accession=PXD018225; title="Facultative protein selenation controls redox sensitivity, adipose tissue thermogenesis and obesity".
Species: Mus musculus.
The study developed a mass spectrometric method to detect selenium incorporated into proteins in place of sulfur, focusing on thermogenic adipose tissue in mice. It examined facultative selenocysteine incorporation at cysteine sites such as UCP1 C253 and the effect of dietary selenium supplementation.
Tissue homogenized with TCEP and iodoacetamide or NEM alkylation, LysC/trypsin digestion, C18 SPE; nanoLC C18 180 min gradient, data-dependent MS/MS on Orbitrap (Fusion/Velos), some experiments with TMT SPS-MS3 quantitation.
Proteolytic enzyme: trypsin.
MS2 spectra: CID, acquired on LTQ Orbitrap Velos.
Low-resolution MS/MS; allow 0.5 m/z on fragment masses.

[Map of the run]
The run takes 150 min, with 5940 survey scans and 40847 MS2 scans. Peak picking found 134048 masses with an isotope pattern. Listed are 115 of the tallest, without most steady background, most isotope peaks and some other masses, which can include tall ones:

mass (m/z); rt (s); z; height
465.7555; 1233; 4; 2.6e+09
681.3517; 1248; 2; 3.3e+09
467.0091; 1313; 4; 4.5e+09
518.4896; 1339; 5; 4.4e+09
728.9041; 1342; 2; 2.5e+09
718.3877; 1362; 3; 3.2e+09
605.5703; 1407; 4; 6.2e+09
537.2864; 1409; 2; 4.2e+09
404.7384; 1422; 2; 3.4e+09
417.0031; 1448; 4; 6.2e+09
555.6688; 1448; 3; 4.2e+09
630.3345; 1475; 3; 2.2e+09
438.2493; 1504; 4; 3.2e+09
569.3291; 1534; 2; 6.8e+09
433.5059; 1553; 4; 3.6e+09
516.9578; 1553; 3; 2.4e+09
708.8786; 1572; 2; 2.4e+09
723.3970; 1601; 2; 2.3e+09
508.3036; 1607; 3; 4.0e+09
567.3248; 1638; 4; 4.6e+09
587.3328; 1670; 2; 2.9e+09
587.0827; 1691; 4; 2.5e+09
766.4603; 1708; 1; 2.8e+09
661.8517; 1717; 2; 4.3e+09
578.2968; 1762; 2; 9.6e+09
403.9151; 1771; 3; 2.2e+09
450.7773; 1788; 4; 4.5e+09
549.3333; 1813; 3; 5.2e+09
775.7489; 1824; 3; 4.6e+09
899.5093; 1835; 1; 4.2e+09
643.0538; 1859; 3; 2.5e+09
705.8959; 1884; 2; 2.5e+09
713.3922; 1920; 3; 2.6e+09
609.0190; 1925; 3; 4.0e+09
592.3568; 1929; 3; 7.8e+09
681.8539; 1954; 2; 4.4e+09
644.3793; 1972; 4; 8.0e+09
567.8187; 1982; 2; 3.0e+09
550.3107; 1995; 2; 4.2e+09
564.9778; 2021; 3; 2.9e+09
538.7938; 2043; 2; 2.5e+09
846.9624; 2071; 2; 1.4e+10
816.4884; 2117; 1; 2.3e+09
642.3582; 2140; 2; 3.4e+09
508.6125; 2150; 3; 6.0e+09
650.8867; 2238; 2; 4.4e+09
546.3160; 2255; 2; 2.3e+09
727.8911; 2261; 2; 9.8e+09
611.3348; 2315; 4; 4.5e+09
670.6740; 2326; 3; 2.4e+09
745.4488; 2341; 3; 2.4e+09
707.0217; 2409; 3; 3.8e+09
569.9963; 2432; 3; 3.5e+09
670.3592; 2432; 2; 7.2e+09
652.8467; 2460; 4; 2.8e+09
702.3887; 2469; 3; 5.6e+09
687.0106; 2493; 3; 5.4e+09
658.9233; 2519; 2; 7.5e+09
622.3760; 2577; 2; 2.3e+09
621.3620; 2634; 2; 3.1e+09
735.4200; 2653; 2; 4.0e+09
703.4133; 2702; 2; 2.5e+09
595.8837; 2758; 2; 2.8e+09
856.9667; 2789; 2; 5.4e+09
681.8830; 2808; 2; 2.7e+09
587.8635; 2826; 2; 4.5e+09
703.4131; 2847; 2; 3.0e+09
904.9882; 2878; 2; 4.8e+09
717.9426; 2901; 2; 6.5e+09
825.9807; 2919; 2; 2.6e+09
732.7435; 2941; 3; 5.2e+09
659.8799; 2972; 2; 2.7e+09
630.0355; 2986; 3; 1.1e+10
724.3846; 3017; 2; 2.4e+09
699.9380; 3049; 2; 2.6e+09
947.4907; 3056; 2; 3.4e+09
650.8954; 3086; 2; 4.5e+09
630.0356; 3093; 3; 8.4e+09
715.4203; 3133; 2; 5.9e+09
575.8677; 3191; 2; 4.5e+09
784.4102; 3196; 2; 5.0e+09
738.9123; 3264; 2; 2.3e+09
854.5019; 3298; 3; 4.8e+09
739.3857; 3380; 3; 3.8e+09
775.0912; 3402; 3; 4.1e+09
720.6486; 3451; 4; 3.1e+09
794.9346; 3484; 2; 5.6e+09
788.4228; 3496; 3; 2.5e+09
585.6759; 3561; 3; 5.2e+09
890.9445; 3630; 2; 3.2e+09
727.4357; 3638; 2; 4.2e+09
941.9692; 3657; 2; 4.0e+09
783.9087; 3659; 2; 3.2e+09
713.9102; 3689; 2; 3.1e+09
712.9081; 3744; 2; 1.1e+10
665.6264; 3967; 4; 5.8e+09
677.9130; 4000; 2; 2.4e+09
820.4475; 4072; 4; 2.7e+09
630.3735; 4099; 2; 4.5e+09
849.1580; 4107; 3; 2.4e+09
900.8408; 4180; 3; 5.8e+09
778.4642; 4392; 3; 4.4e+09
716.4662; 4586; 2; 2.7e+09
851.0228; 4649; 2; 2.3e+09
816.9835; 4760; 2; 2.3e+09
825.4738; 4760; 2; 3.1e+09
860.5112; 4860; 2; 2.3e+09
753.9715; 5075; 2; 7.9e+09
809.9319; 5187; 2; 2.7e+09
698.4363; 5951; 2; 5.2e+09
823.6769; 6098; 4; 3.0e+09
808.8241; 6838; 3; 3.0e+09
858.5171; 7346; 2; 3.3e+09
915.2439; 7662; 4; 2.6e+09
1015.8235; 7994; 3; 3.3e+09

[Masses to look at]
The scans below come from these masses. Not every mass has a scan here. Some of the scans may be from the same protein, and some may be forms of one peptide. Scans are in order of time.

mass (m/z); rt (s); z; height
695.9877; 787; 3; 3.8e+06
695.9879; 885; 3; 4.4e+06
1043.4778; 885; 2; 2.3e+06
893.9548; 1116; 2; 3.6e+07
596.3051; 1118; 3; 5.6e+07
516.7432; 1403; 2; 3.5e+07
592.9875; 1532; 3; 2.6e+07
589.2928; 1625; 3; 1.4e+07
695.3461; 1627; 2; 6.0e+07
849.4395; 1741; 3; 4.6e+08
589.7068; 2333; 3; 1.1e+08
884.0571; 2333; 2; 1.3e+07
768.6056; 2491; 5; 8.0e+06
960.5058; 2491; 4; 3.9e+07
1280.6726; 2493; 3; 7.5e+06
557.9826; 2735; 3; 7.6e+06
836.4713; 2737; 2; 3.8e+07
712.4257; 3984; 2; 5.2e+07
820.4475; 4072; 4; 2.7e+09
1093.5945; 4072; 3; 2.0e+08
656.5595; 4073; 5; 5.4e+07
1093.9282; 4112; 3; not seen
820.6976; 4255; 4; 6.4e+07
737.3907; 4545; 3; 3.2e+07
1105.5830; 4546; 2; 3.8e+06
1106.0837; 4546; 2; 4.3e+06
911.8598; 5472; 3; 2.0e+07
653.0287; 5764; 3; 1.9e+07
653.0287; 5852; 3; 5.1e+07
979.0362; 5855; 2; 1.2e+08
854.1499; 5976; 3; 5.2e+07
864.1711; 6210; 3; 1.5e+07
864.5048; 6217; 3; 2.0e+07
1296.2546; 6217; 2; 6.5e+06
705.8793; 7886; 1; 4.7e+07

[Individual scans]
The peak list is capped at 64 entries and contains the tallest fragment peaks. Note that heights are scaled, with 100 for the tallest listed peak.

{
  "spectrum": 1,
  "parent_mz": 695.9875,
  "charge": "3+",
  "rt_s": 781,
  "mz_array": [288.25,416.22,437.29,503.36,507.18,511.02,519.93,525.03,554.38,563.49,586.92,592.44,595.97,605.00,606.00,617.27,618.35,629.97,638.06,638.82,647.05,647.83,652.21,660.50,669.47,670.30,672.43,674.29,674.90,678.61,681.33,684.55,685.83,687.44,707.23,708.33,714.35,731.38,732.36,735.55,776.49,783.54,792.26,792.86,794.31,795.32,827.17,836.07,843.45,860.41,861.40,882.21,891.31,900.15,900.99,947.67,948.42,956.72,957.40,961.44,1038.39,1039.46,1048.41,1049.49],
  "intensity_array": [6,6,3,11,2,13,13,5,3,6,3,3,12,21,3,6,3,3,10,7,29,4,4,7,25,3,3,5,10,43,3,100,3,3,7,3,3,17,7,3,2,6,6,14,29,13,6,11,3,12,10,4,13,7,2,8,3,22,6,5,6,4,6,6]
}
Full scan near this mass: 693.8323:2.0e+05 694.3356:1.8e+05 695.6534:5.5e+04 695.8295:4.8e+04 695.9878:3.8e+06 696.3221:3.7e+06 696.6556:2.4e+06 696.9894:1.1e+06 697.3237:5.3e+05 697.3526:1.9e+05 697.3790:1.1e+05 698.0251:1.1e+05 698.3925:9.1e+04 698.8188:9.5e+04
Leading candidate: [TMT6plex]-SGSMDSPM[Oxidation]STENNSQLR (secure, 99%)
Source protein: von Willebrand factor A domain-containing protein 5A (Vwa5a, Q99KC8)
Annotation:
m/z 288.25: y2
m/z 416.22: y3
m/z 503.36: y4
m/z 519.93: b8^2
m/z 605.00: b10-H2O^2
m/z 617.27: y5
m/z 618.35: y5 M+1
m/z 647.05: y11^2
m/z 669.47: b11-H2O^2
m/z 678.61: b11^2
m/z 707.23: b5
m/z 708.33: b5 M+1
m/z 714.35: y6-NH3
m/z 731.38: y6
m/z 732.36: y6 M+1
m/z 792.26: b13^2
m/z 794.31: b6
m/z 795.32: b6 M+1
m/z 836.07: b14^2
m/z 860.41: y7
m/z 891.31: b7
m/z 947.67: b16-H2O^2
m/z 956.72: b16^2
m/z 961.44: y8
m/z 1038.39: b8
m/z 1039.46: b8 M+1
m/z 1048.41: y9

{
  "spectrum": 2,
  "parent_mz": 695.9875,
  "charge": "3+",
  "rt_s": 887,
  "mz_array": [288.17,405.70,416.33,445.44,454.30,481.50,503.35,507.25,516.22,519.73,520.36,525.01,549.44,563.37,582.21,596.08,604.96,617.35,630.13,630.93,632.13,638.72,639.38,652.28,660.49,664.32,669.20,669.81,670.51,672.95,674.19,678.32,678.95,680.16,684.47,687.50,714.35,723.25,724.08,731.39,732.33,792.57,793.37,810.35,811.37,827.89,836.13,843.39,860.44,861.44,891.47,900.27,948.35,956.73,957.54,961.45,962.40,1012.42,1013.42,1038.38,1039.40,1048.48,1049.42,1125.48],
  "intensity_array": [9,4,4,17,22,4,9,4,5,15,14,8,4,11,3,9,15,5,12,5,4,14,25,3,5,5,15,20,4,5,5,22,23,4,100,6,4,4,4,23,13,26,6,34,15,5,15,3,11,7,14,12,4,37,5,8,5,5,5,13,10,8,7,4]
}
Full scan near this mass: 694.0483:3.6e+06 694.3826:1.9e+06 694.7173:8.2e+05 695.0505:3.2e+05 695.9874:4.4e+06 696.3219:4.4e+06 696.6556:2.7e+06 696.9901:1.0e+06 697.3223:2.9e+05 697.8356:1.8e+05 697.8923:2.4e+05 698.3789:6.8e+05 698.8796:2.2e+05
The same precursor as scan 1, but 2 min later. A modification may sit on another residue here, which would move the fragments between the two sites. Recurring here: that scan's y2, y3, y4, y5, y6, y7, y8 and y9.
Leading candidate: [TMT6plex]-SGSM[Oxidation]DSPMSTENNSQLR (secure, 99%)
Source protein: von Willebrand factor A domain-containing protein 5A (Vwa5a, Q99KC8)
Annotation:
m/z 288.17: y2
m/z 416.33: y3
m/z 481.50: y8^2
m/z 503.35: y4
m/z 519.73: b8^2
m/z 525.01: y9^2
m/z 563.37: b9^2
m/z 604.96: b10-H2O^2
m/z 617.35: y5
m/z 638.72: y11^2
m/z 678.32: b11^2
m/z 714.35: y6-NH3
m/z 723.25: b5
m/z 731.39: y6
m/z 732.33: y6 M+1
m/z 792.57: b13^2
m/z 810.35: b6
m/z 811.37: b6 M+1
m/z 836.13: b14^2
m/z 843.39: y7-NH3
m/z 860.44: y7
m/z 861.44: y7 M+1
m/z 900.27: b15^2
m/z 956.73: b16^2
m/z 961.45: y8
m/z 962.40: y8 M+1
m/z 1038.38: b8
m/z 1039.40: b8 M+1
m/z 1048.48: y9
m/z 1125.48: b9

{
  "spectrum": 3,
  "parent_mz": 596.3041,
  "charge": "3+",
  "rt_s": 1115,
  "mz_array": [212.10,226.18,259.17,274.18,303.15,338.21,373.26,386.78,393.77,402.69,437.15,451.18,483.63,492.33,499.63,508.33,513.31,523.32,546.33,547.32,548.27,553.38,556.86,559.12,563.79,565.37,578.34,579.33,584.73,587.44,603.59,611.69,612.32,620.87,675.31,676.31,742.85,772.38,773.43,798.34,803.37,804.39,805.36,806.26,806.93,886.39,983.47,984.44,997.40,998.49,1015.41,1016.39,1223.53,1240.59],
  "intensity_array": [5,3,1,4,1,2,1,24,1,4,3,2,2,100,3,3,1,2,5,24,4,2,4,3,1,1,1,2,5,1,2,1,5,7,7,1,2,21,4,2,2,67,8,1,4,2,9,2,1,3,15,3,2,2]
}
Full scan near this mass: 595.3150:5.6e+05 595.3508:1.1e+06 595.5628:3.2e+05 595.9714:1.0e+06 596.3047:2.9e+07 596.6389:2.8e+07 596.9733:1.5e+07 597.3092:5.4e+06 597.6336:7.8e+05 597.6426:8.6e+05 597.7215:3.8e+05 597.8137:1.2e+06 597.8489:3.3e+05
Leading candidate: [TMT6plex]-STQEEPNPQPFQR (secure, 99%)
Source protein: Coiled-coil domain-containing protein 80 (Ccdc80, Q8R2G6)
Annotation:
m/z 274.18: y4^2
m/z 386.78: y6^2
m/z 402.69: b5^2
m/z 492.33: y8^2
m/z 508.33: b7^2
m/z 546.33: b3
m/z 547.32: y4
m/z 548.27: y4 M+1
m/z 620.87: b9^2
m/z 772.38: y6
m/z 773.43: y6 M+1
m/z 804.39: b5
m/z 805.36: b5 M+1
m/z 806.93: b12^2
m/z 886.39: y7
m/z 983.47: y8
m/z 984.44: y8 M+1
m/z 998.49: b7-NH3
m/z 1015.41: b7
m/z 1016.39: b7 M+1
m/z 1240.59: b9

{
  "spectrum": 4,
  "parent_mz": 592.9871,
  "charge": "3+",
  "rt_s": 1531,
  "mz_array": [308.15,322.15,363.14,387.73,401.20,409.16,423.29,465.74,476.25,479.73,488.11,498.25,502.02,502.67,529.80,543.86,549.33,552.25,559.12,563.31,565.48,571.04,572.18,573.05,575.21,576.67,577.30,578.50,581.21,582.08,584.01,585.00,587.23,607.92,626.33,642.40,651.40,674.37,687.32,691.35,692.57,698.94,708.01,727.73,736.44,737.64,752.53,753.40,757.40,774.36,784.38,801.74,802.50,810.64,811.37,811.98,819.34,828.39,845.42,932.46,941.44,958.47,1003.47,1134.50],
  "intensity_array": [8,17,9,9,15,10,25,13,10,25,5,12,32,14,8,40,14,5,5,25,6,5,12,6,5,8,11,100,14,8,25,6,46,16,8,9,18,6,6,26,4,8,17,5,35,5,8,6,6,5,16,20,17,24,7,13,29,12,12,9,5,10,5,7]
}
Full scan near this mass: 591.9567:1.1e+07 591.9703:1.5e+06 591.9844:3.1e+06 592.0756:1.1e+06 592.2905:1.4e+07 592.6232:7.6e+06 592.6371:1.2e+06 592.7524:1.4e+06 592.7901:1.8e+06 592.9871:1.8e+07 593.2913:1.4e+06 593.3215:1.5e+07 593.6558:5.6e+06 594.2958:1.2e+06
Leading candidate: [TMT6plex]-RQEMAIQQSLGMR (secure, 99%)
Source protein: Coiled-coil domain-containing protein 80 (Ccdc80, Q8R2G6)
Annotation:
m/z 322.15: b3^2
m/z 363.14: y3
m/z 387.73: b4^2
m/z 423.29: b5^2
m/z 476.25: y4
m/z 479.73: b6^2
m/z 502.02: y9^2
m/z 543.86: b7^2
m/z 563.31: y5
m/z 587.23: precursor-H2O^3
m/z 607.92: b8^2
m/z 626.33: b3-NH3
m/z 642.40: b9-H2O^2
m/z 651.40: b9^2
m/z 674.37: y6-NH3
m/z 687.32: y12-H2O^2
m/z 691.35: y6
m/z 698.94: b10-H2O^2
m/z 708.01: b10^2
m/z 736.44: b11^2
m/z 757.40: b4-NH3
m/z 774.36: b4
m/z 819.34: y7
m/z 828.39: b5-NH3
m/z 845.42: b5
m/z 932.46: y8
m/z 958.47: b6
m/z 1003.47: y9
m/z 1134.50: y10

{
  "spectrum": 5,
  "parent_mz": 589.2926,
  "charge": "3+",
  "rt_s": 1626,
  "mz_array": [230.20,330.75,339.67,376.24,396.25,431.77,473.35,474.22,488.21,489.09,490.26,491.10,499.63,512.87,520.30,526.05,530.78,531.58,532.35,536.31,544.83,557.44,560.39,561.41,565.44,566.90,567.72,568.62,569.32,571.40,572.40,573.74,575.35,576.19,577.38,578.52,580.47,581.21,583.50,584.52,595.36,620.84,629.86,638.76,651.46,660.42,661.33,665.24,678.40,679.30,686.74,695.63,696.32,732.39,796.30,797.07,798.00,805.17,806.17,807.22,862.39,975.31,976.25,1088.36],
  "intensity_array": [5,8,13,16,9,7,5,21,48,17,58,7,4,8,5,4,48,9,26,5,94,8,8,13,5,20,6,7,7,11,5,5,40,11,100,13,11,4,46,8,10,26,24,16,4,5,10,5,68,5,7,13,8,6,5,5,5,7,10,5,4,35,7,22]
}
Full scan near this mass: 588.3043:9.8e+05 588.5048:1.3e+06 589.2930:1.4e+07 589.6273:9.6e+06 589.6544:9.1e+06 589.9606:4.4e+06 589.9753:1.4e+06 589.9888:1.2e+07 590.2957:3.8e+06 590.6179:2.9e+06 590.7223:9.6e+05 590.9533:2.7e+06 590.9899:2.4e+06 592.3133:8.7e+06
Leading candidate: [Acetyl]-MEHHC[Nethylmaleimide]GLITSNK[TMT6plex] (secure, 99%)
Source protein: von Willebrand factor A domain-containing protein 5A (Vwa5a, Q99KC8)
Annotation:
m/z 339.67: y4^2
m/z 376.24: y1
m/z 396.25: y5^2
m/z 431.77: b6^2
m/z 488.21: b7^2
m/z 490.26: y2
m/z 491.10: y2 M+1
m/z 544.83: b8^2
m/z 577.38: y3
m/z 578.52: y3 M+1
m/z 583.50: precursor-H2O^3
m/z 595.36: b9^2 or y8^2
m/z 629.86: b10-H2O^2
m/z 638.76: b10^2
m/z 660.42: y4-H2O
m/z 661.33: y4-NH3
m/z 678.40: y4
m/z 679.30: y4 M+1
m/z 695.63: b11^2
m/z 732.39: y10^2
m/z 805.17: b5
m/z 862.39: b6
m/z 975.31: b7
m/z 976.25: b7 M+1
m/z 1088.36: b8

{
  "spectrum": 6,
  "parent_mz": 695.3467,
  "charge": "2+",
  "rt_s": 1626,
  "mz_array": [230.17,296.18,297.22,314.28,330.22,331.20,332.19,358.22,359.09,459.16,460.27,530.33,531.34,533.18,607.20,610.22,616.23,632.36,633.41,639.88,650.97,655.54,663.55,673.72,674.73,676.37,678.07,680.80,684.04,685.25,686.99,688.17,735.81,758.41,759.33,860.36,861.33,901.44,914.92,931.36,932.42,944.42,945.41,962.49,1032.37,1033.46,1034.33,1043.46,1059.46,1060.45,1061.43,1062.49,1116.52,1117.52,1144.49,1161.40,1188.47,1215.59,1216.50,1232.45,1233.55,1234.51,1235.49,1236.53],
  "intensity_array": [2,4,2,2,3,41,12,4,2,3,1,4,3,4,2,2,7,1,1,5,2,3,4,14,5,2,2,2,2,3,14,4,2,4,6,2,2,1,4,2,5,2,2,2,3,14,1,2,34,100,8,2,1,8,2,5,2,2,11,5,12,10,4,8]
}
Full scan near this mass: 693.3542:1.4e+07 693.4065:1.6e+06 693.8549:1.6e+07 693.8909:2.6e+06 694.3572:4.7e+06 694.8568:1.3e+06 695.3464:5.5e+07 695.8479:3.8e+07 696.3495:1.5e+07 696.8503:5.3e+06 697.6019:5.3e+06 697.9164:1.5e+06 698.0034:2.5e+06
Leading candidate: [TMT6plex]-QTAC[Nethylmaleimide]WDGVR (secure, 99%)
Source protein: Thymocyte nuclear protein 1 (Thyn1, Q91YJ3)
Annotation:
m/z 330.22: a1
m/z 331.20: y3
m/z 358.22: b1
m/z 459.16: b2
m/z 530.33: b3
m/z 758.41: b4
m/z 931.36: y7
m/z 944.42: b5
m/z 1032.37: y8
m/z 1059.46: b6
m/z 1116.52: b7
m/z 1215.59: b8

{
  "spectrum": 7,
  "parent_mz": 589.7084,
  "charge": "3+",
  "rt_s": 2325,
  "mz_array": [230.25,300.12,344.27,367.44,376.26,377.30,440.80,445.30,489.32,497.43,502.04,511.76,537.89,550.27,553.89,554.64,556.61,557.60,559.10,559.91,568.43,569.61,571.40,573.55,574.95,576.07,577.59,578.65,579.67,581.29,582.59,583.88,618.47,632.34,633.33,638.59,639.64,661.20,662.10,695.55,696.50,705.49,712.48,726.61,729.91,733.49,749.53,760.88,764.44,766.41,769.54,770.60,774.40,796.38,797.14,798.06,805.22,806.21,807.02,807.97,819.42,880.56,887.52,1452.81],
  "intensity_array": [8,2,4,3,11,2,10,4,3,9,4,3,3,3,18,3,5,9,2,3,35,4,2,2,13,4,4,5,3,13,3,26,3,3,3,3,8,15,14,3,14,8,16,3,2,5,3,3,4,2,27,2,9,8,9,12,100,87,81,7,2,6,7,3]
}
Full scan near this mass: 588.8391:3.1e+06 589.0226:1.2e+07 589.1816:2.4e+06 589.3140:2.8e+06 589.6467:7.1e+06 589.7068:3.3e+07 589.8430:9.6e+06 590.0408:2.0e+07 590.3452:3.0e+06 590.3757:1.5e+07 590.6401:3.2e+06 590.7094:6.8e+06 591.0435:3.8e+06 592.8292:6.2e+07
Leading candidate: [TMT6plex]-NTSELLFK[TMT6plex]K[TMT6plex] (secure, 99%)
Source protein: Oxidoreductase NAD-binding domain-containing protein 1 (Oxnad1, Q8VE38)
Annotation:
m/z 344.27: b1
m/z 367.44: y2^2
m/z 376.26: y1
m/z 377.30: y1 M+1
m/z 440.80: y3^2
m/z 445.30: b2
m/z 497.43: y4^2
m/z 553.89: y5^2
m/z 583.88: precursor-H2O^3
m/z 618.47: y6^2
m/z 661.20: b4
m/z 696.50: b8^2
m/z 712.48: y8^2
m/z 733.49: y2
m/z 774.40: b5
m/z 880.56: y3
m/z 887.52: b6

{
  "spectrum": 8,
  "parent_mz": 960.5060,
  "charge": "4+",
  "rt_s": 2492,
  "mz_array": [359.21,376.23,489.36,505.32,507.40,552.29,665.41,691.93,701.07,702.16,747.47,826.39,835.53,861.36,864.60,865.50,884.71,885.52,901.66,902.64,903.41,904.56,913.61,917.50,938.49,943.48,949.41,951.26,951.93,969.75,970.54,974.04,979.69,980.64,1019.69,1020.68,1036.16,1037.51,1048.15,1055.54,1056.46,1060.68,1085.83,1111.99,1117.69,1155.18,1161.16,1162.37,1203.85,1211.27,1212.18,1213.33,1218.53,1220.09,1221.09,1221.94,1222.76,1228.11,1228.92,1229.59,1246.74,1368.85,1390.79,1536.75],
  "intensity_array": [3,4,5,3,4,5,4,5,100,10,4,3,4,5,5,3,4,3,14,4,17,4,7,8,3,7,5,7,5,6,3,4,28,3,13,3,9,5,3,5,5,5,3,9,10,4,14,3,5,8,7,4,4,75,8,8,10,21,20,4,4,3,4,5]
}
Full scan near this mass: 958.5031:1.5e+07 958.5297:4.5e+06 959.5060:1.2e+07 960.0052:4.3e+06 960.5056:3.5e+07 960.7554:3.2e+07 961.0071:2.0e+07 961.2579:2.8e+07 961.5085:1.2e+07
Leading candidate: [TMT6plex]-ETAEQDRPSPNNTVGLVGQTDAPEVTREELK[TMT6plex] (secure, 99%)
Source protein: Integrator complex subunit 2 (Ints2, Q80UK8)
Annotation:
m/z 376.23: y1
m/z 489.36: y2
m/z 552.29: y7^2
m/z 665.41: y9^2
m/z 701.07: y10^2
m/z 747.47: y4
m/z 835.53: b13^2
m/z 901.66: y14^2
m/z 903.41: b6 or y5
m/z 913.61: b15^2
m/z 951.26: y15^2
m/z 979.69: y25^3
m/z 1019.69: b17^2
m/z 1036.16: y17^2
m/z 1048.15: b18^2
m/z 1111.99: b19^2
m/z 1117.69: b29^3
m/z 1161.16: y30^3
m/z 1211.27: b21-H2O^2
m/z 1220.09: b21^2
m/z 1368.85: b24^2
m/z 1390.79: y24^2

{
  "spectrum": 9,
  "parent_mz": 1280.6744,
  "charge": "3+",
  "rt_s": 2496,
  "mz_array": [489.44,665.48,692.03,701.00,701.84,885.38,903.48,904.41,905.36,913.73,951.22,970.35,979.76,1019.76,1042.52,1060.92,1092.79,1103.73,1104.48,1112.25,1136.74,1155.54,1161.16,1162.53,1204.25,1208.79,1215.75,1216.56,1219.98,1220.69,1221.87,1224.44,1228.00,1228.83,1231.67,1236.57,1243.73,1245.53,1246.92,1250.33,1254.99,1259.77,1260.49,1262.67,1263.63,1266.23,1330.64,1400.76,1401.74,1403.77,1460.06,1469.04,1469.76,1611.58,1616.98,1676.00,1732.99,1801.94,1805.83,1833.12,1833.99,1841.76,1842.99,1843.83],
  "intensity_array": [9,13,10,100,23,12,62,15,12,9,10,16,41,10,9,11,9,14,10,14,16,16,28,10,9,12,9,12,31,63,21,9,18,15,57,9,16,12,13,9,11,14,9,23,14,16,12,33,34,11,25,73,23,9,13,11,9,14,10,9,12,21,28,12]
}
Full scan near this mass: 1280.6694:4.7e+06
Leading candidate: [TMT6plex]-ETAEQDRPSPNNTVGLVGQTDAPEVTREELK[TMT6plex] isolated at M+1 (probable, 90%)
Source protein: Integrator complex subunit 2 (Ints2, Q80UK8)
Annotation:
m/z 489.44: y2
m/z 665.48: y9^2
m/z 701.00: y10^2
m/z 885.38: b6-H2O or b14^2
m/z 903.48: y5 or b6
m/z 913.73: b15^2
m/z 951.22: y15^2
m/z 970.35: b16^2
m/z 979.76: y25^3
m/z 1019.76: b17^2
m/z 1042.52: b7-NH3
m/z 1060.92: y27^3
m/z 1103.73: y7
m/z 1112.25: b19^2
m/z 1161.16: y30^3
m/z 1162.53: b20^2
m/z 1215.75: y8-NH3 or a9
m/z 1219.98: b21^2
m/z 1243.73: b9
m/z 1250.33: y21^2
m/z 1400.76: y10
m/z 1401.74: y10 M+1
m/z 1469.04: y25^2 or b26^2
m/z 1611.58: b28^2
m/z 1616.98: y12
m/z 1676.00: b29^2
m/z 1801.94: y14

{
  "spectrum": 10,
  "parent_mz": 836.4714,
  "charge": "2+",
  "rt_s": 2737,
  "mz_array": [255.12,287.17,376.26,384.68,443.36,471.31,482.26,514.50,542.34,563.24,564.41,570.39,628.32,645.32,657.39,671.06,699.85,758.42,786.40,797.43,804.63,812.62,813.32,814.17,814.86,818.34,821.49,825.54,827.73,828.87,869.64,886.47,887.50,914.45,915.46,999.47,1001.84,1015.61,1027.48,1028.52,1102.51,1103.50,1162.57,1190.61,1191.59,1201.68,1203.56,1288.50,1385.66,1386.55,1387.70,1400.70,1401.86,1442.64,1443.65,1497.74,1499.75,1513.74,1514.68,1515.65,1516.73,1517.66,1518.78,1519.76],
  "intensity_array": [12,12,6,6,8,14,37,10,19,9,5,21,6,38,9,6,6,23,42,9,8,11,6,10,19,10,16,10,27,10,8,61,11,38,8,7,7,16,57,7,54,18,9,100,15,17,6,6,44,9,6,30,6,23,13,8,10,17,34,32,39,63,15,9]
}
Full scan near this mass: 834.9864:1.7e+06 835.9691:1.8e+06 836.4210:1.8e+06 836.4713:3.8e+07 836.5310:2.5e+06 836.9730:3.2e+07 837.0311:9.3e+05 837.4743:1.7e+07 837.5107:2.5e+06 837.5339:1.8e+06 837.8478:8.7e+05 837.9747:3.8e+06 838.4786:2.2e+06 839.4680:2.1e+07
Leading candidate: [TMT6plex]-GPSVSEQLYPLPR (secure, 99%)
Source protein: Coiled-coil domain-containing protein 80 (Ccdc80, Q8R2G6)
Annotation:
m/z 255.12: y2-NH3
m/z 287.17: b1
m/z 443.36: a3
m/z 471.31: b3
m/z 482.26: y4
m/z 542.34: a4
m/z 570.39: b4
m/z 628.32: y5-NH3
m/z 645.32: y5
m/z 657.39: b5
m/z 758.42: y6
m/z 786.40: b6
m/z 827.73: precursor-H2O^2
m/z 886.47: y7
m/z 887.50: y7 M+1
m/z 914.45: b7
m/z 915.46: b7 M+1
m/z 999.47: a8
m/z 1015.61: y8
m/z 1027.48: b8
m/z 1028.52: b8 M+1
m/z 1102.51: y9
m/z 1103.50: y9 M+1
m/z 1162.57: a9
m/z 1190.61: b9
m/z 1191.59: b9 M+1
m/z 1201.68: y10
m/z 1288.50: y11
m/z 1385.66: y12
m/z 1386.55: y12 M+1
m/z 1400.70: b11
m/z 1401.86: b11 M+1
m/z 1497.74: b12

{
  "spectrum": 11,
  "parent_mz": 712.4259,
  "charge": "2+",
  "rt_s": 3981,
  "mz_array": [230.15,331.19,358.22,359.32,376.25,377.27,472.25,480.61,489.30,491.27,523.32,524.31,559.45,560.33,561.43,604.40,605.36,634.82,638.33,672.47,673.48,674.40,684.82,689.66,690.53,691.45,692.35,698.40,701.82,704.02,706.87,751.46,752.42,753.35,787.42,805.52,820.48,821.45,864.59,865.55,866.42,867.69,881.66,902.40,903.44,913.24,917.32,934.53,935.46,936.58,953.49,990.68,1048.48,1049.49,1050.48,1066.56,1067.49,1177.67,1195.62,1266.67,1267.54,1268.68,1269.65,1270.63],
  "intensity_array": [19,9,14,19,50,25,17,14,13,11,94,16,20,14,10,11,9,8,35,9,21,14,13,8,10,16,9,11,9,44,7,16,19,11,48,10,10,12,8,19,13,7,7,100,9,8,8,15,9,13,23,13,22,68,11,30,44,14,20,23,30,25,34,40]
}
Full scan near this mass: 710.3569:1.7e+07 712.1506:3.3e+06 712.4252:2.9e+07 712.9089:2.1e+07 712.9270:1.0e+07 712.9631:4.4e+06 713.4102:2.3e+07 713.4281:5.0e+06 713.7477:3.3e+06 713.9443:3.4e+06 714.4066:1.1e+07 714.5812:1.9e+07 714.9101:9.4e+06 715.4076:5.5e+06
Leading candidate: [TMT6plex]-QMALFLDK[TMT6plex] (secure, 99%)
Source protein: Erythroid differentiation-related factor 1 (Edrf1, Q6GQV7)
Annotation:
m/z 358.22: b1
m/z 376.25: y1
m/z 472.25: b2-NH3
m/z 489.30: b2
m/z 491.27: y2
m/z 604.40: y3
m/z 673.48: b4
m/z 751.46: y4
m/z 820.48: b5
m/z 864.59: y5
m/z 917.32: y6-H2O
m/z 1048.48: b7
m/z 1066.56: y7

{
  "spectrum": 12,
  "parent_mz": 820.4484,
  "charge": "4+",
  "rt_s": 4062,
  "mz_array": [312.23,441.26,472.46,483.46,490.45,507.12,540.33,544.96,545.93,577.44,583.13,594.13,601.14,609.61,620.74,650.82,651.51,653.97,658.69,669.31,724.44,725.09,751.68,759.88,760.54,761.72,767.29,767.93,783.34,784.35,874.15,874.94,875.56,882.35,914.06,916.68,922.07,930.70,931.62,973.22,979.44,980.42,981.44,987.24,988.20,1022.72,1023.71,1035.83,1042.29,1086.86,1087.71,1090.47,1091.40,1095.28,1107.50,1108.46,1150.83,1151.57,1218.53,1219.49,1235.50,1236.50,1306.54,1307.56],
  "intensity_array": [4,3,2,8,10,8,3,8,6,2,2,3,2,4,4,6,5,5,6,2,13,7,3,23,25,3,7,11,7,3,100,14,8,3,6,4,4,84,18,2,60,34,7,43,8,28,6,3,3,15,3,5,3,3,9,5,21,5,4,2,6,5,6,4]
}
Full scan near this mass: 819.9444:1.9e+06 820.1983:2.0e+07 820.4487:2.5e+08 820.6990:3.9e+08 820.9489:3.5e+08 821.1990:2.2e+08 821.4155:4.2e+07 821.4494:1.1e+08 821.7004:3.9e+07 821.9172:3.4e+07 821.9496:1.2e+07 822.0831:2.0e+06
Leading candidate: [TMT6plex]-QK[TMT6plex]EVNENFAIDLIAQQPVNEVEHR (secure, 99%)
Source protein: NADH dehydrogenase [ubiquinone] iron-sulfur protein 6, mitochondrial (Ndufs6, P52503)
Annotation:
m/z 312.23: y2
m/z 441.26: y3
m/z 490.45: y8^2
m/z 540.33: y4
m/z 669.31: y5
m/z 724.44: b8^2
m/z 759.88: b9^2
m/z 783.34: y6
m/z 784.35: y6 M+1
m/z 874.15: b11^2
m/z 882.35: y7
m/z 916.68: y16^2
m/z 930.70: b12^2
m/z 979.44: y8
m/z 980.42: y8 M+1
m/z 987.24: b13^2
m/z 1022.72: b14^2
m/z 1086.86: b15^2
m/z 1090.47: y9-NH3
m/z 1091.40: y9-NH3 M+1
m/z 1107.50: y9
m/z 1108.46: y9 M+1
m/z 1150.83: b16^2
m/z 1235.50: y10
m/z 1236.50: y10 M+1
m/z 1306.54: y11
m/z 1307.56: y11 M+1

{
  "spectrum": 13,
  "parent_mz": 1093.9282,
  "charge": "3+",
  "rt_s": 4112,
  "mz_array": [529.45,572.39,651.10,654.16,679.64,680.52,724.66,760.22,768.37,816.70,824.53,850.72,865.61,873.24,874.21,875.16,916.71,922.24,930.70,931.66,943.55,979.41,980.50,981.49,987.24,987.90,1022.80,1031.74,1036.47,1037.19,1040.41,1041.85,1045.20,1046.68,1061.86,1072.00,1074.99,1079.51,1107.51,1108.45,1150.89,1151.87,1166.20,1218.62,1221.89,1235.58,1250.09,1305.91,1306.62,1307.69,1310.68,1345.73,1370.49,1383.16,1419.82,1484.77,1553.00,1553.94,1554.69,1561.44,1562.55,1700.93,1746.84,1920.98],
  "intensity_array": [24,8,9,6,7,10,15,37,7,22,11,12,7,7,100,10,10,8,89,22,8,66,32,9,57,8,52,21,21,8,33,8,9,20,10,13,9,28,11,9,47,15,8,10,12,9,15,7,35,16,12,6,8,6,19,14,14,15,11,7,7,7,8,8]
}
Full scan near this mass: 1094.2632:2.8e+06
Leading candidate: [TMT6plex]-QK[TMT6plex]EVNENFAIDLIAQQPVNEVEHR isolated at M+1 (secure, 99%)
Source protein: NADH dehydrogenase [ubiquinone] iron-sulfur protein 6, mitochondrial (Ndufs6, P52503)
Annotation:
m/z 529.45: b5^2
m/z 651.10: b7^2
m/z 724.66: b8^2
m/z 760.22: b9^2
m/z 816.70: b10^2 or a3
m/z 824.53: y14^2
m/z 874.21: b11^2
m/z 916.71: y16^2
m/z 930.70: b12^2
m/z 943.55: b4
m/z 979.41: y8
m/z 980.50: y8 M+1
m/z 987.24: b13^2
m/z 1022.80: b14^2
m/z 1107.51: y9
m/z 1150.89: b16^2
m/z 1235.58: y10
m/z 1305.91: b19^2
m/z 1306.62: y11
m/z 1307.69: y11 M+1
m/z 1370.49: b20^2
m/z 1484.77: b22^2
m/z 1553.00: b23^2
m/z 1746.84: b11

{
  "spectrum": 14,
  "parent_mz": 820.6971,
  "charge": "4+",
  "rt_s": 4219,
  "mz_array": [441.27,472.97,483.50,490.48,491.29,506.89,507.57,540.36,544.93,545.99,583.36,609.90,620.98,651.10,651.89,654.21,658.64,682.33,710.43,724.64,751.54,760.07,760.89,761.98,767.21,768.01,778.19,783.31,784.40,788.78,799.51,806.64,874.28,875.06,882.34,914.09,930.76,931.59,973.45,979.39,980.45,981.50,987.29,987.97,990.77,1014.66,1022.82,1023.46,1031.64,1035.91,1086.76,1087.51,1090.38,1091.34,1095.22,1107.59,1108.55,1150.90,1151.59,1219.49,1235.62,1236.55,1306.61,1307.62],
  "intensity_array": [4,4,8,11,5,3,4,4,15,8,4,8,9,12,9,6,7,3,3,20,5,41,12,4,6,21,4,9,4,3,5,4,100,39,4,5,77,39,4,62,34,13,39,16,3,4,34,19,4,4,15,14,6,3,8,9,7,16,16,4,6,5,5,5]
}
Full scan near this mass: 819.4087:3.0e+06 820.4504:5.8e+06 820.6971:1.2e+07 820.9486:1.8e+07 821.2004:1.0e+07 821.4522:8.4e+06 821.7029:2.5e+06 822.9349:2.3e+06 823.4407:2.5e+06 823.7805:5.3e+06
Leading candidate: [TMT6plex]-QK[TMT6plex]EVNENFAIDLIAQQPVNEVEHR isolated at M+1 (favoured, 75%); else [TMT6plex]-QK[TMT6plex]EVNENFAIDLIAQQ[Deamidated]PVNEVEHR (outside chance, 5%)
Source protein: NADH dehydrogenase [ubiquinone] iron-sulfur protein 6, mitochondrial (Ndufs6, P52503)
Annotation for the first candidate:
m/z 441.27: y3
m/z 490.48: y8^2
m/z 540.36: y4
m/z 651.10: b7^2
m/z 710.43: y12^2
m/z 724.64: b8^2
m/z 760.07: b9^2
m/z 767.21: y13^2
m/z 783.31: y6
m/z 784.40: y6 M+1
m/z 874.28: b11^2
m/z 882.34: y7
m/z 930.76: b12^2
m/z 979.39: y8
m/z 980.45: y8 M+1
m/z 987.29: b13^2
m/z 1022.82: b14^2
m/z 1086.76: b15^2
m/z 1107.59: y9
m/z 1108.55: y9 M+1
m/z 1150.90: b16^2
m/z 1235.62: y10
m/z 1236.55: y10 M+1
m/z 1306.61: y11

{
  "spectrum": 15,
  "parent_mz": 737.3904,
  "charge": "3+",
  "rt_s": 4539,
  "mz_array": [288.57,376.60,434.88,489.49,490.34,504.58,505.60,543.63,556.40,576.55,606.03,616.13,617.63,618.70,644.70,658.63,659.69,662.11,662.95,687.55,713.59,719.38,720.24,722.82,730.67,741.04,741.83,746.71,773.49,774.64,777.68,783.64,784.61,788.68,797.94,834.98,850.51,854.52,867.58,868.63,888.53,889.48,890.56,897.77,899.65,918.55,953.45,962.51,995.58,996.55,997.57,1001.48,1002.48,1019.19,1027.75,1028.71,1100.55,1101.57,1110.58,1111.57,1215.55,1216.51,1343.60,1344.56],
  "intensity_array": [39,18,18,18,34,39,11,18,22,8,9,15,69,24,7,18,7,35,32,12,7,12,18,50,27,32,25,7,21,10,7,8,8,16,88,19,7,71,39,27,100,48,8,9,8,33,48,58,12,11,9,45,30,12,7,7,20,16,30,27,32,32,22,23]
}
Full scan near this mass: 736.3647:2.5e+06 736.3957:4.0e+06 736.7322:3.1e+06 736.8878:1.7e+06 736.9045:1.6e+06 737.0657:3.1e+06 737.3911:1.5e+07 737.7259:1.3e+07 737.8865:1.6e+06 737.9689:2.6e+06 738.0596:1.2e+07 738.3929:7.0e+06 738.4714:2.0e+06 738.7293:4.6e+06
Leading candidate: [TMT6plex]-VVDDDDLVDQHLISELR (secure, 99%)
Source protein: Coiled-coil domain-containing protein 80 (Ccdc80, Q8R2G6)
Annotation:
m/z 288.57: y2
m/z 489.49: y8-H2O^2
m/z 504.58: y4
m/z 505.60: y4 M+1
m/z 543.63: b3
m/z 617.63: y5
m/z 618.70: y5 M+1
m/z 658.63: b4
m/z 659.69: b4 M+1
m/z 662.11: y11^2
m/z 713.59: y6-NH3
m/z 719.38: y12^2
m/z 730.67: y6
m/z 741.04: b11^2
m/z 773.49: b5
m/z 774.64: b5 M+1
m/z 788.68: b12-H2O^2
m/z 850.51: y7-NH3
m/z 867.58: y7
m/z 868.63: y7 M+1
m/z 888.53: b6
m/z 889.48: b6 M+1
m/z 897.77: b14^2
m/z 995.58: y8
m/z 1001.48: b7
m/z 1002.48: b7 M+1
m/z 1100.55: b8
m/z 1101.57: b8 M+1
m/z 1110.58: y9
m/z 1215.55: b9
m/z 1343.60: b10
m/z 1344.56: b10 M+1

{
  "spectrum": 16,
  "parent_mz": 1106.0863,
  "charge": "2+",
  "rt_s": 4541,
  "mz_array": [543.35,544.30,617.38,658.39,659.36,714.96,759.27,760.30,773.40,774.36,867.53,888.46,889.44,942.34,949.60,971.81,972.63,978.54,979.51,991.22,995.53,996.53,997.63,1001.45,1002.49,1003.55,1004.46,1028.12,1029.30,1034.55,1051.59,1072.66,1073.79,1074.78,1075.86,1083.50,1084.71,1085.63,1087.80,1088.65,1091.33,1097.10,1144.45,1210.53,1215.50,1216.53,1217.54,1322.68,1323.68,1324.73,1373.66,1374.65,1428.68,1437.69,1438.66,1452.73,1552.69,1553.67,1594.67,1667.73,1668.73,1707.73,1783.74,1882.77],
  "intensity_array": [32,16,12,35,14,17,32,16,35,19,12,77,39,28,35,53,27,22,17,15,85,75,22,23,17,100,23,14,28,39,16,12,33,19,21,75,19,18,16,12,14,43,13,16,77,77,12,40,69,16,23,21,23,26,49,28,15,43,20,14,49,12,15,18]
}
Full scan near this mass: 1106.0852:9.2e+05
Compared with scan 15, this peptide measures about 1.01 Da heavier. Recurring here: that scan's b3, b4, b5, b6, b7, b9, y5 and y7.
Leading candidate: [TMT6plex]-VVDDDDLVDQ[Deamidated]HLISELR (probable, 85%); else [TMT6plex]-VVDDDDLVDQHLISELR isolated at M+1 (outside chance, 5%)
The 1 Da shift has two readings: isotope or deamidation.
Source protein: Coiled-coil domain-containing protein 80 (Ccdc80, Q8R2G6)
Annotation for the first candidate:
m/z 543.35: b3
m/z 544.30: b3 M+1
m/z 617.38: y5
m/z 658.39: b4
m/z 659.36: b4 M+1
m/z 773.40: b5
m/z 774.36: b5 M+1
m/z 867.53: y7
m/z 888.46: b6
m/z 889.44: b6 M+1
m/z 978.54: y8-H2O
m/z 979.51: y8-H2O M+1
m/z 996.53: y8
m/z 997.63: y8 M+1
m/z 1001.45: b7
m/z 1002.49: b7 M+1
m/z 1097.10: precursor-H2O^2
m/z 1210.53: y10
m/z 1215.50: b9
m/z 1323.68: y11
m/z 1324.73: y11 M+1
m/z 1438.66: y12
m/z 1553.67: y13
m/z 1594.67: b12
m/z 1668.73: y14
m/z 1707.73: b13
m/z 1783.74: y15
m/z 1882.77: y16

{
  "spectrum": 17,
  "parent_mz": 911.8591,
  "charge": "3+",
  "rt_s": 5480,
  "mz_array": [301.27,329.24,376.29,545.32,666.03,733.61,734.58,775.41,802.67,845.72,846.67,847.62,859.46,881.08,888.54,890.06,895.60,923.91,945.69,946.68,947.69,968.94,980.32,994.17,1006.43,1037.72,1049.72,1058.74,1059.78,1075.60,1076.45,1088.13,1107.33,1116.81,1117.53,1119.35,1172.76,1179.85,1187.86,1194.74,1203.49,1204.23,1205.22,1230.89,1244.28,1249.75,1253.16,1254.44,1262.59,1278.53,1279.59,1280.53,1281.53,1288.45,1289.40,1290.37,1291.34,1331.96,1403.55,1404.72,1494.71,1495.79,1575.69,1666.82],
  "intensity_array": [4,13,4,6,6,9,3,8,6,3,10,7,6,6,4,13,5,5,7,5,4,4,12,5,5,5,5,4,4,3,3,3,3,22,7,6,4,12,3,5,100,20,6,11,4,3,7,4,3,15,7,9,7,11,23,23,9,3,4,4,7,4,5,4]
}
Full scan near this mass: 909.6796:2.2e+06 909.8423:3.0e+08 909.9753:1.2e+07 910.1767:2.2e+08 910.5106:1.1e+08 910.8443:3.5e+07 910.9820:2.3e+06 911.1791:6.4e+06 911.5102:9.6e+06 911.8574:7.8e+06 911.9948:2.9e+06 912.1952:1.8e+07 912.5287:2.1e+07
Leading candidate: [TMT6plex]-VPAYDLC[Nethylmaleimide]SAESANLVLK[TMT6plex]K[TMT6plex] (secure, 99%)
Source protein: von Willebrand factor A domain-containing protein 5A (Vwa5a, Q99KC8)
Annotation:
m/z 301.27: a1
m/z 329.24: b1
m/z 376.29: y1
m/z 666.03: y8^2
m/z 733.61: y2
m/z 734.58: y2 M+1
m/z 775.41: b5
m/z 846.67: y3
m/z 847.62: y3 M+1
m/z 888.54: b6
m/z 945.69: y4
m/z 946.68: y4 M+1
m/z 980.32: y13^2
m/z 1037.72: y14^2
m/z 1058.74: y5
m/z 1116.81: b7
m/z 1119.35: y15^2
m/z 1172.76: y6
m/z 1179.85: b17^2
m/z 1203.49: y17^2 or b8
m/z 1403.55: b10
m/z 1404.72: b10 M+1

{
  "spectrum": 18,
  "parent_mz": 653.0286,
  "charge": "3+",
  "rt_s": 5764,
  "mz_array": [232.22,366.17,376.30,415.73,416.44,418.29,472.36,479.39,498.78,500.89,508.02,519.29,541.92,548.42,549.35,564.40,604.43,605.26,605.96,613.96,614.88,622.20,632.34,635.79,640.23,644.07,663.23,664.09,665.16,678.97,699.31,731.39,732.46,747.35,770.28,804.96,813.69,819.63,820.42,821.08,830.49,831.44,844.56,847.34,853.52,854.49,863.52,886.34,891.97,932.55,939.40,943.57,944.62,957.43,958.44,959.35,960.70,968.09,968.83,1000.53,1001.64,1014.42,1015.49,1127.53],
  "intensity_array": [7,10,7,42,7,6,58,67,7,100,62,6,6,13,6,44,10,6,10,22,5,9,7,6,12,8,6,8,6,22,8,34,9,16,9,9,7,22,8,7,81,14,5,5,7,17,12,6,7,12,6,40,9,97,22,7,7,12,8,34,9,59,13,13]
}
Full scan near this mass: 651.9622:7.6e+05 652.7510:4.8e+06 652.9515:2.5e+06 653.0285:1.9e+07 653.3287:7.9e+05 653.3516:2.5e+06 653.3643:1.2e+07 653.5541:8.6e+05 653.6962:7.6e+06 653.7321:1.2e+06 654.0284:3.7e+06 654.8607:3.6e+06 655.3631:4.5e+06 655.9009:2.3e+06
Leading candidate: [TMT6plex]-SVTDVVIGPLC[Nethylmaleimide]TSVGR (secure, 99%)
Source protein: Caveolin-2 (Cav2, Q9WVC3)
Annotation:
m/z 232.22: y2
m/z 366.17: b5^2
m/z 415.73: b6^2
m/z 418.29: y4
m/z 472.36: b7^2
m/z 479.39: y8^2
m/z 498.78: y9-H2O^2
m/z 500.89: b8^2
m/z 508.02: y9^2
m/z 519.29: y5
m/z 564.40: y10^2
m/z 605.96: b10^2
m/z 613.96: y11^2
m/z 632.34: b4
m/z 731.39: b5
m/z 732.46: b5 M+1
m/z 747.35: y6
m/z 770.28: b12^2
m/z 804.96: b13-H2O^2
m/z 821.08: y15^2
m/z 830.49: b6
m/z 831.44: b6 M+1
m/z 854.49: b14-H2O^2
m/z 863.52: b14^2
m/z 891.97: b15^2
m/z 939.40: y8-H2O
m/z 943.57: b7
m/z 944.62: b7 M+1
m/z 957.43: y8
m/z 958.44: y8 M+1
m/z 1000.53: b8
m/z 1001.64: b8 M+1
m/z 1014.42: y9
m/z 1015.49: y9 M+1
m/z 1127.53: y10

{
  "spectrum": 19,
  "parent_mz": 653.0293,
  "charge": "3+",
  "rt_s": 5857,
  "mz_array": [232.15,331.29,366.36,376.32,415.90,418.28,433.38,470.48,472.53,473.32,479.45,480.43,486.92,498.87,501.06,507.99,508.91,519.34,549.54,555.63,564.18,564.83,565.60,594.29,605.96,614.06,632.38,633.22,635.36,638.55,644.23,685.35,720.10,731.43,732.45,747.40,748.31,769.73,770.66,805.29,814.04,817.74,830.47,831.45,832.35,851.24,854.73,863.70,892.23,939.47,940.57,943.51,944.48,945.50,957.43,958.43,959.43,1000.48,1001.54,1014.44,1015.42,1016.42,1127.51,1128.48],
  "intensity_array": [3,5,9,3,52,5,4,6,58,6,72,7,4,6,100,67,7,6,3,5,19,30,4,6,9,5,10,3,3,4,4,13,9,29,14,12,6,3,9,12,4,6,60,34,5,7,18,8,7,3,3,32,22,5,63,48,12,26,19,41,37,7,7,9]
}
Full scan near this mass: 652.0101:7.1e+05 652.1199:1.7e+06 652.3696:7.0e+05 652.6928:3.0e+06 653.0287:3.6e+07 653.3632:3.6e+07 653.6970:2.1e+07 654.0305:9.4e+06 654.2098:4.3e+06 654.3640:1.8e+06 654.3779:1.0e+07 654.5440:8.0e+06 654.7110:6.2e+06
The same precursor as scan 18, but 2 min later. Shared peaks include that scan's y5, y6, y8, y8^2, y9, y9^2, y10 and y10^2.
Leading candidate: [TMT6plex]-SVTDVVIGPLC[Nethylmaleimide]TSVGR (secure, 99%)
Source protein: Caveolin-2 (Cav2, Q9WVC3)
Annotation:
m/z 232.15: y2
m/z 331.29: y3
m/z 366.36: b5^2
m/z 415.90: b6^2 or b2
m/z 418.28: y4
m/z 479.45: y8^2
m/z 501.06: b8^2
m/z 507.99: y9^2
m/z 519.34: y5
m/z 564.18: y10^2
m/z 605.96: b10^2
m/z 632.38: b4
m/z 633.22: b4 M+1
m/z 720.10: b11^2
m/z 731.43: b5
m/z 732.45: b5 M+1
m/z 747.40: y6
m/z 748.31: y6 M+1
m/z 770.66: b12^2
m/z 805.29: b13-H2O^2 or b13-NH3^2
m/z 814.04: b13^2
m/z 830.47: b6
m/z 831.45: b6 M+1
m/z 854.73: b14-H2O^2
m/z 943.51: b7
m/z 944.48: b7 M+1
m/z 957.43: y8
m/z 958.43: y8 M+1
m/z 1000.48: b8
m/z 1001.54: b8 M+1
m/z 1014.44: y9
m/z 1127.51: y10

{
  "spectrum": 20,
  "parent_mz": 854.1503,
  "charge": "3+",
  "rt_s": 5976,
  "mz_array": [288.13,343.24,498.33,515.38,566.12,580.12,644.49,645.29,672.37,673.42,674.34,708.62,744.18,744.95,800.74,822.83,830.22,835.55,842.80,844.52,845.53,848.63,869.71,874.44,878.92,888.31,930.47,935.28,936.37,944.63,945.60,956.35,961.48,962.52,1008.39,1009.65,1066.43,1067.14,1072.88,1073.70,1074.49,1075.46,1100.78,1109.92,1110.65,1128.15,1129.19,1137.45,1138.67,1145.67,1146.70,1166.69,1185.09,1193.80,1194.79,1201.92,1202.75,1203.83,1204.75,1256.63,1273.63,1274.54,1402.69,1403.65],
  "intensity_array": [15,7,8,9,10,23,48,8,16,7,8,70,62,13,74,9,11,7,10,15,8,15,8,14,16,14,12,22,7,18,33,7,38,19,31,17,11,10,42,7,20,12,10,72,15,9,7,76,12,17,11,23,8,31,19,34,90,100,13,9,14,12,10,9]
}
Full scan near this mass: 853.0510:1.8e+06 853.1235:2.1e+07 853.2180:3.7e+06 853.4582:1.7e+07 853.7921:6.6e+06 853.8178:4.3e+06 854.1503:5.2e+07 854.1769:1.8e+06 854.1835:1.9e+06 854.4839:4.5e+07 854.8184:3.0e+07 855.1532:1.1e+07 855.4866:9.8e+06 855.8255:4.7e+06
Leading candidate: [TMT6plex]-ISLEK[TMT6plex]EEQALSSLQEELR (secure, 99%)
Source protein: Cell cycle progression protein 1 (Ccpg1, Q640L3)
Annotation:
m/z 288.13: y2
m/z 343.24: b1
m/z 515.38: a3 or b5^2
m/z 580.12: b6^2
m/z 644.49: b7^2
m/z 672.37: b4
m/z 673.42: b4 M+1
m/z 674.34: y5
m/z 708.62: b8^2
m/z 744.18: b9^2
m/z 800.74: b10^2
m/z 874.44: y7
m/z 961.48: y8
m/z 962.52: y8 M+1
m/z 1008.39: b14^2
m/z 1009.65: y15^2
m/z 1066.43: y16^2
m/z 1072.88: b15^2
m/z 1074.49: y9
m/z 1075.46: y9 M+1
m/z 1100.78: y17-H2O^2
m/z 1109.92: y17^2
m/z 1128.15: b16-H2O^2
m/z 1137.45: b16^2
m/z 1145.67: y10
m/z 1146.70: y10 M+1
m/z 1193.80: b17^2
m/z 1256.63: y11-NH3
m/z 1273.63: y11
m/z 1274.54: y11 M+1
m/z 1402.69: y12
m/z 1403.65: y12 M+1

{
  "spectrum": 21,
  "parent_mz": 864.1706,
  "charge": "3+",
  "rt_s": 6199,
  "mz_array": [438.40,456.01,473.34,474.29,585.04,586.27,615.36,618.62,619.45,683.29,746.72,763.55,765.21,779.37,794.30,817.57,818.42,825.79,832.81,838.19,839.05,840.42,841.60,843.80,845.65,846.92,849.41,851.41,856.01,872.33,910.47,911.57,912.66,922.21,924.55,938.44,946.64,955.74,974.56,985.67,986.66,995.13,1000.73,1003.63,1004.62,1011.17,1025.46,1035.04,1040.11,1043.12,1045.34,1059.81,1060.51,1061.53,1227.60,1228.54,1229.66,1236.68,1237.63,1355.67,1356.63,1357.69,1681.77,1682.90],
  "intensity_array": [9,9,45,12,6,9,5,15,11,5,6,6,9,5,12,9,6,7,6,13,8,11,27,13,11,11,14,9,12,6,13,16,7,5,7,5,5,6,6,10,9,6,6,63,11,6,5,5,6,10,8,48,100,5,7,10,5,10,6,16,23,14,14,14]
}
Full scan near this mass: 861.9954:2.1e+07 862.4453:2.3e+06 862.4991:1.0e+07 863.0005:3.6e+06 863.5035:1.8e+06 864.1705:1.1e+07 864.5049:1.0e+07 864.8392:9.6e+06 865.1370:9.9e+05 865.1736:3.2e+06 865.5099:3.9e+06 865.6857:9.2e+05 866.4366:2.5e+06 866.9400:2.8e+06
Leading candidate: [TMT6plex]-ITNEGQILEQPLDPNLIPK[TMT6plex] (probable, 90%)
Source protein: Coiled-coil domain-containing protein 80 (Ccdc80, Q8R2G6)
Annotation:
m/z 456.01: y6^2
m/z 473.34: y2
m/z 474.29: y2 M+1
m/z 586.27: y3
m/z 618.62: y9^2
m/z 872.33: b6
m/z 910.47: y6
m/z 946.64: b15^2
m/z 985.67: b7
m/z 1025.46: y7
m/z 1059.81: b17^2
m/z 1227.60: b9
m/z 1355.67: b10

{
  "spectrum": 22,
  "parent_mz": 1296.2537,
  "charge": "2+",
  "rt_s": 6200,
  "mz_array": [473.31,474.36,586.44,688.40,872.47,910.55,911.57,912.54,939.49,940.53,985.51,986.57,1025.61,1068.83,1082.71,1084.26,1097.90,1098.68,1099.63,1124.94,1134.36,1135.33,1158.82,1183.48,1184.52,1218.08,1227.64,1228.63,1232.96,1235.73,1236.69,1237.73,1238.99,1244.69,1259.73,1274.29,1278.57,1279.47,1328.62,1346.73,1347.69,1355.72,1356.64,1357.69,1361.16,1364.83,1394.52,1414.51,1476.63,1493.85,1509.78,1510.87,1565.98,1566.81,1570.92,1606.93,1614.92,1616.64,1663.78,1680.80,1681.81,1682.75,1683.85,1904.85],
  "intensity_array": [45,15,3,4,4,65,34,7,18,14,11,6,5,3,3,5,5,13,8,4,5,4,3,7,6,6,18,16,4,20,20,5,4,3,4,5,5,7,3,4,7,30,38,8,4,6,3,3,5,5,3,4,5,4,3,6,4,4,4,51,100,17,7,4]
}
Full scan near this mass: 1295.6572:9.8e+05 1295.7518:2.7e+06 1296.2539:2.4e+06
Relative to scan 21, the neutral mass is about 1.00 Da heavier. Shared peaks include that scan's b6, b7, b9, y2, y3, y6 and y7.
Leading candidate: [TMT6plex]-ITNEGQILEQ[Deamidated]PLDPNLIPK[TMT6plex] (favoured, 80%)
Source protein: Coiled-coil domain-containing protein 80 (Ccdc80, Q8R2G6), if the peptide is right
Annotation:
m/z 473.31: y2
m/z 474.36: y2 M+1
m/z 586.44: y3
m/z 872.47: b6
m/z 910.55: y6
m/z 911.57: y6 M+1
m/z 985.51: b7
m/z 986.57: b7 M+1
m/z 1025.61: y7
m/z 1098.68: b8
m/z 1099.63: b8 M+1
m/z 1227.64: b9
m/z 1228.63: b9 M+1
m/z 1235.73: y9
m/z 1236.69: y9 M+1
m/z 1346.73: y10-H2O
m/z 1347.69: y10-NH3
m/z 1356.64: b10
m/z 1357.69: b10 M+1
m/z 1364.83: y10
m/z 1493.85: y11
m/z 1566.81: b12
m/z 1606.93: y12
m/z 1663.78: b13-H2O
m/z 1681.81: b13
m/z 1682.75: b13 M+1

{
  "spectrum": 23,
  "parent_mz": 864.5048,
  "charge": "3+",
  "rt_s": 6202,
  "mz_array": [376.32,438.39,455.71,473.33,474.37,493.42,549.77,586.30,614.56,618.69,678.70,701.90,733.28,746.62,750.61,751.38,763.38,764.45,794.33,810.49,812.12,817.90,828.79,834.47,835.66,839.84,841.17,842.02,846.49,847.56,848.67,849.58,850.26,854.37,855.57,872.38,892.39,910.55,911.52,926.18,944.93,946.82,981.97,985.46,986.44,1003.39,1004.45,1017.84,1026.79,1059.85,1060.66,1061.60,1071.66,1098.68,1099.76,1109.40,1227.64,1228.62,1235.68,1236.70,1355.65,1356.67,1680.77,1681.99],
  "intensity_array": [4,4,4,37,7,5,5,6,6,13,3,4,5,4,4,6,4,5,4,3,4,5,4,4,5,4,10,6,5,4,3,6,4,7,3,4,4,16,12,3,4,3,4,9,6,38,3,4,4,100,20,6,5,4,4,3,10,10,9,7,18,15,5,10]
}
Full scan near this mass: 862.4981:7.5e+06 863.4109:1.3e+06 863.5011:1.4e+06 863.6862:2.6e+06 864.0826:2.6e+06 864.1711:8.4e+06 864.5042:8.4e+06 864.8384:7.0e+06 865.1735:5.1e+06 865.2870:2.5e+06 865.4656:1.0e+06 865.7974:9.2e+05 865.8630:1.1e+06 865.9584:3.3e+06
Leading candidate: [TMT6plex]-ITNEGQILEQPLDPNLIPK[TMT6plex] isolated at M+1 (secure, 98%)
Source protein: Coiled-coil domain-containing protein 80 (Ccdc80, Q8R2G6)
Annotation:
m/z 376.32: y1
m/z 455.71: y6^2
m/z 473.33: y2
m/z 474.37: y2 M+1
m/z 586.30: y3
m/z 618.69: y9^2
m/z 841.17: b13^2
m/z 854.37: b6-H2O
m/z 855.57: b6-H2O M+1
m/z 872.38: b6
m/z 910.55: y6
m/z 985.46: b7
m/z 986.44: b7 M+1
m/z 1003.39: b16^2
m/z 1059.85: b17^2
m/z 1098.68: b8
m/z 1227.64: b9
m/z 1235.68: y9
m/z 1236.70: y9 M+1
m/z 1355.65: b10
m/z 1356.67: b10 M+1
m/z 1680.77: b13

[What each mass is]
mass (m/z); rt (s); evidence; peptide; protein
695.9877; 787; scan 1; [TMT6plex]-SGSMDSPM[Oxidation]STENNSQLR; Vwa5a
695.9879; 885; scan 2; [TMT6plex]-SGSM[Oxidation]DSPMSTENNSQLR; Vwa5a
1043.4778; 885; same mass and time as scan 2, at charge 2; [TMT6plex]-SGSM[Oxidation]DSPMSTENNSQLR; Vwa5a
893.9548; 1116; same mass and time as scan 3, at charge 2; [TMT6plex]-STQEEPNPQPFQR; Ccdc80
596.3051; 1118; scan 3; [TMT6plex]-STQEEPNPQPFQR; Ccdc80
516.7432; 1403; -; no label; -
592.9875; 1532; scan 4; [TMT6plex]-RQEMAIQQSLGMR; Ccdc80
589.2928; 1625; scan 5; [Acetyl]-MEHHC[Nethylmaleimide]GLITSNK[TMT6plex]; Vwa5a
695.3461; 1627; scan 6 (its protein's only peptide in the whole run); [TMT6plex]-QTAC[Nethylmaleimide]WDGVR; Thyn1 (rests on one peptide)
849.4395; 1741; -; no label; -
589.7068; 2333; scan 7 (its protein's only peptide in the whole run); [TMT6plex]-NTSELLFK[TMT6plex]K[TMT6plex]; Oxnad1 (rests on one peptide)
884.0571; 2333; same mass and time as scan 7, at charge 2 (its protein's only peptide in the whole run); [TMT6plex]-NTSELLFK[TMT6plex]K[TMT6plex]; Oxnad1 (rests on one peptide)
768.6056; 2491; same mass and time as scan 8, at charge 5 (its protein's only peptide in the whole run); [TMT6plex]-ETAEQDRPSPNNTVGLVGQTDAPEVTREELK[TMT6plex]; Ints2 (rests on one peptide)
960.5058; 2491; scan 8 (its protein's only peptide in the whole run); [TMT6plex]-ETAEQDRPSPNNTVGLVGQTDAPEVTREELK[TMT6plex]; Ints2 (rests on one peptide)
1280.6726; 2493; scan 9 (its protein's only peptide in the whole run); [TMT6plex]-ETAEQDRPSPNNTVGLVGQTDAPEVTREELK[TMT6plex] isolated at M+1; Ints2 (rests on one peptide)
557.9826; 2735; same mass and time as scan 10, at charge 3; [TMT6plex]-GPSVSEQLYPLPR; Ccdc80
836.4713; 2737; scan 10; [TMT6plex]-GPSVSEQLYPLPR; Ccdc80
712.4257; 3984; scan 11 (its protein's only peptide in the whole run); [TMT6plex]-QMALFLDK[TMT6plex]; Edrf1 (rests on one peptide)
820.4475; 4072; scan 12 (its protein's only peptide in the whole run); [TMT6plex]-QK[TMT6plex]EVNENFAIDLIAQQPVNEVEHR; Ndufs6 (rests on one peptide)
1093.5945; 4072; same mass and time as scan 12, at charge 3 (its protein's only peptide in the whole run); [TMT6plex]-QK[TMT6plex]EVNENFAIDLIAQQPVNEVEHR; Ndufs6 (rests on one peptide)
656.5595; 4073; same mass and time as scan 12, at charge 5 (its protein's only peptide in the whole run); [TMT6plex]-QK[TMT6plex]EVNENFAIDLIAQQPVNEVEHR; Ndufs6 (rests on one peptide)
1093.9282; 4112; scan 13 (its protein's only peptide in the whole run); [TMT6plex]-QK[TMT6plex]EVNENFAIDLIAQQPVNEVEHR isolated at M+1; Ndufs6 (rests on one peptide)
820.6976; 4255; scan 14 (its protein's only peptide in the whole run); [TMT6plex]-QK[TMT6plex]EVNENFAIDLIAQQPVNEVEHR isolated at M+1 (modification uncertain); Ndufs6 (rests on one peptide)
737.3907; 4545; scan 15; [TMT6plex]-VVDDDDLVDQHLISELR; Ccdc80
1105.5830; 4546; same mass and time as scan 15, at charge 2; [TMT6plex]-VVDDDDLVDQHLISELR; Ccdc80
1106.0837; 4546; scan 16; [TMT6plex]-VVDDDDLVDQ[Deamidated]HLISELR; Ccdc80
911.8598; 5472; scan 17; [TMT6plex]-VPAYDLC[Nethylmaleimide]SAESANLVLK[TMT6plex]K[TMT6plex]; Vwa5a
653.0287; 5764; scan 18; [TMT6plex]-SVTDVVIGPLC[Nethylmaleimide]TSVGR; Cav2
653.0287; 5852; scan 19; [TMT6plex]-SVTDVVIGPLC[Nethylmaleimide]TSVGR; Cav2
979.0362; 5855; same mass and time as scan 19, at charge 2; [TMT6plex]-SVTDVVIGPLC[Nethylmaleimide]TSVGR; Cav2
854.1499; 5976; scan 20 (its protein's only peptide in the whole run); [TMT6plex]-ISLEK[TMT6plex]EEQALSSLQEELR; Ccpg1 (rests on one peptide)
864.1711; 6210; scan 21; [TMT6plex]-ITNEGQILEQPLDPNLIPK[TMT6plex]; Ccdc80
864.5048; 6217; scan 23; [TMT6plex]-ITNEGQILEQPLDPNLIPK[TMT6plex] isolated at M+1; Ccdc80
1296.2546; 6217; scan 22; [TMT6plex]-ITNEGQILEQ[Deamidated]PLDPNLIPK[TMT6plex] (uncertain); Ccdc80, if the peptide is right
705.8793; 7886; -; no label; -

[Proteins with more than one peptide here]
- Scans 1, 2, 5 and 17: 3 peptides of von Willebrand factor A domain-containing protein 5A (Vwa5a, Q99KC8). These scans cover residues 1-12, 289-305 and 639-656 of its 793 residues.
- Scans 3, 4, 10, 15, 16, 21 and 23: 5 peptides of Coiled-coil domain-containing protein 80 (Ccdc80, Q8R2G6). These scans cover residues 64-76, 203-221, 408-420, 685-701 and 899-911 of its 949 residues. Scan 22 may belong here too.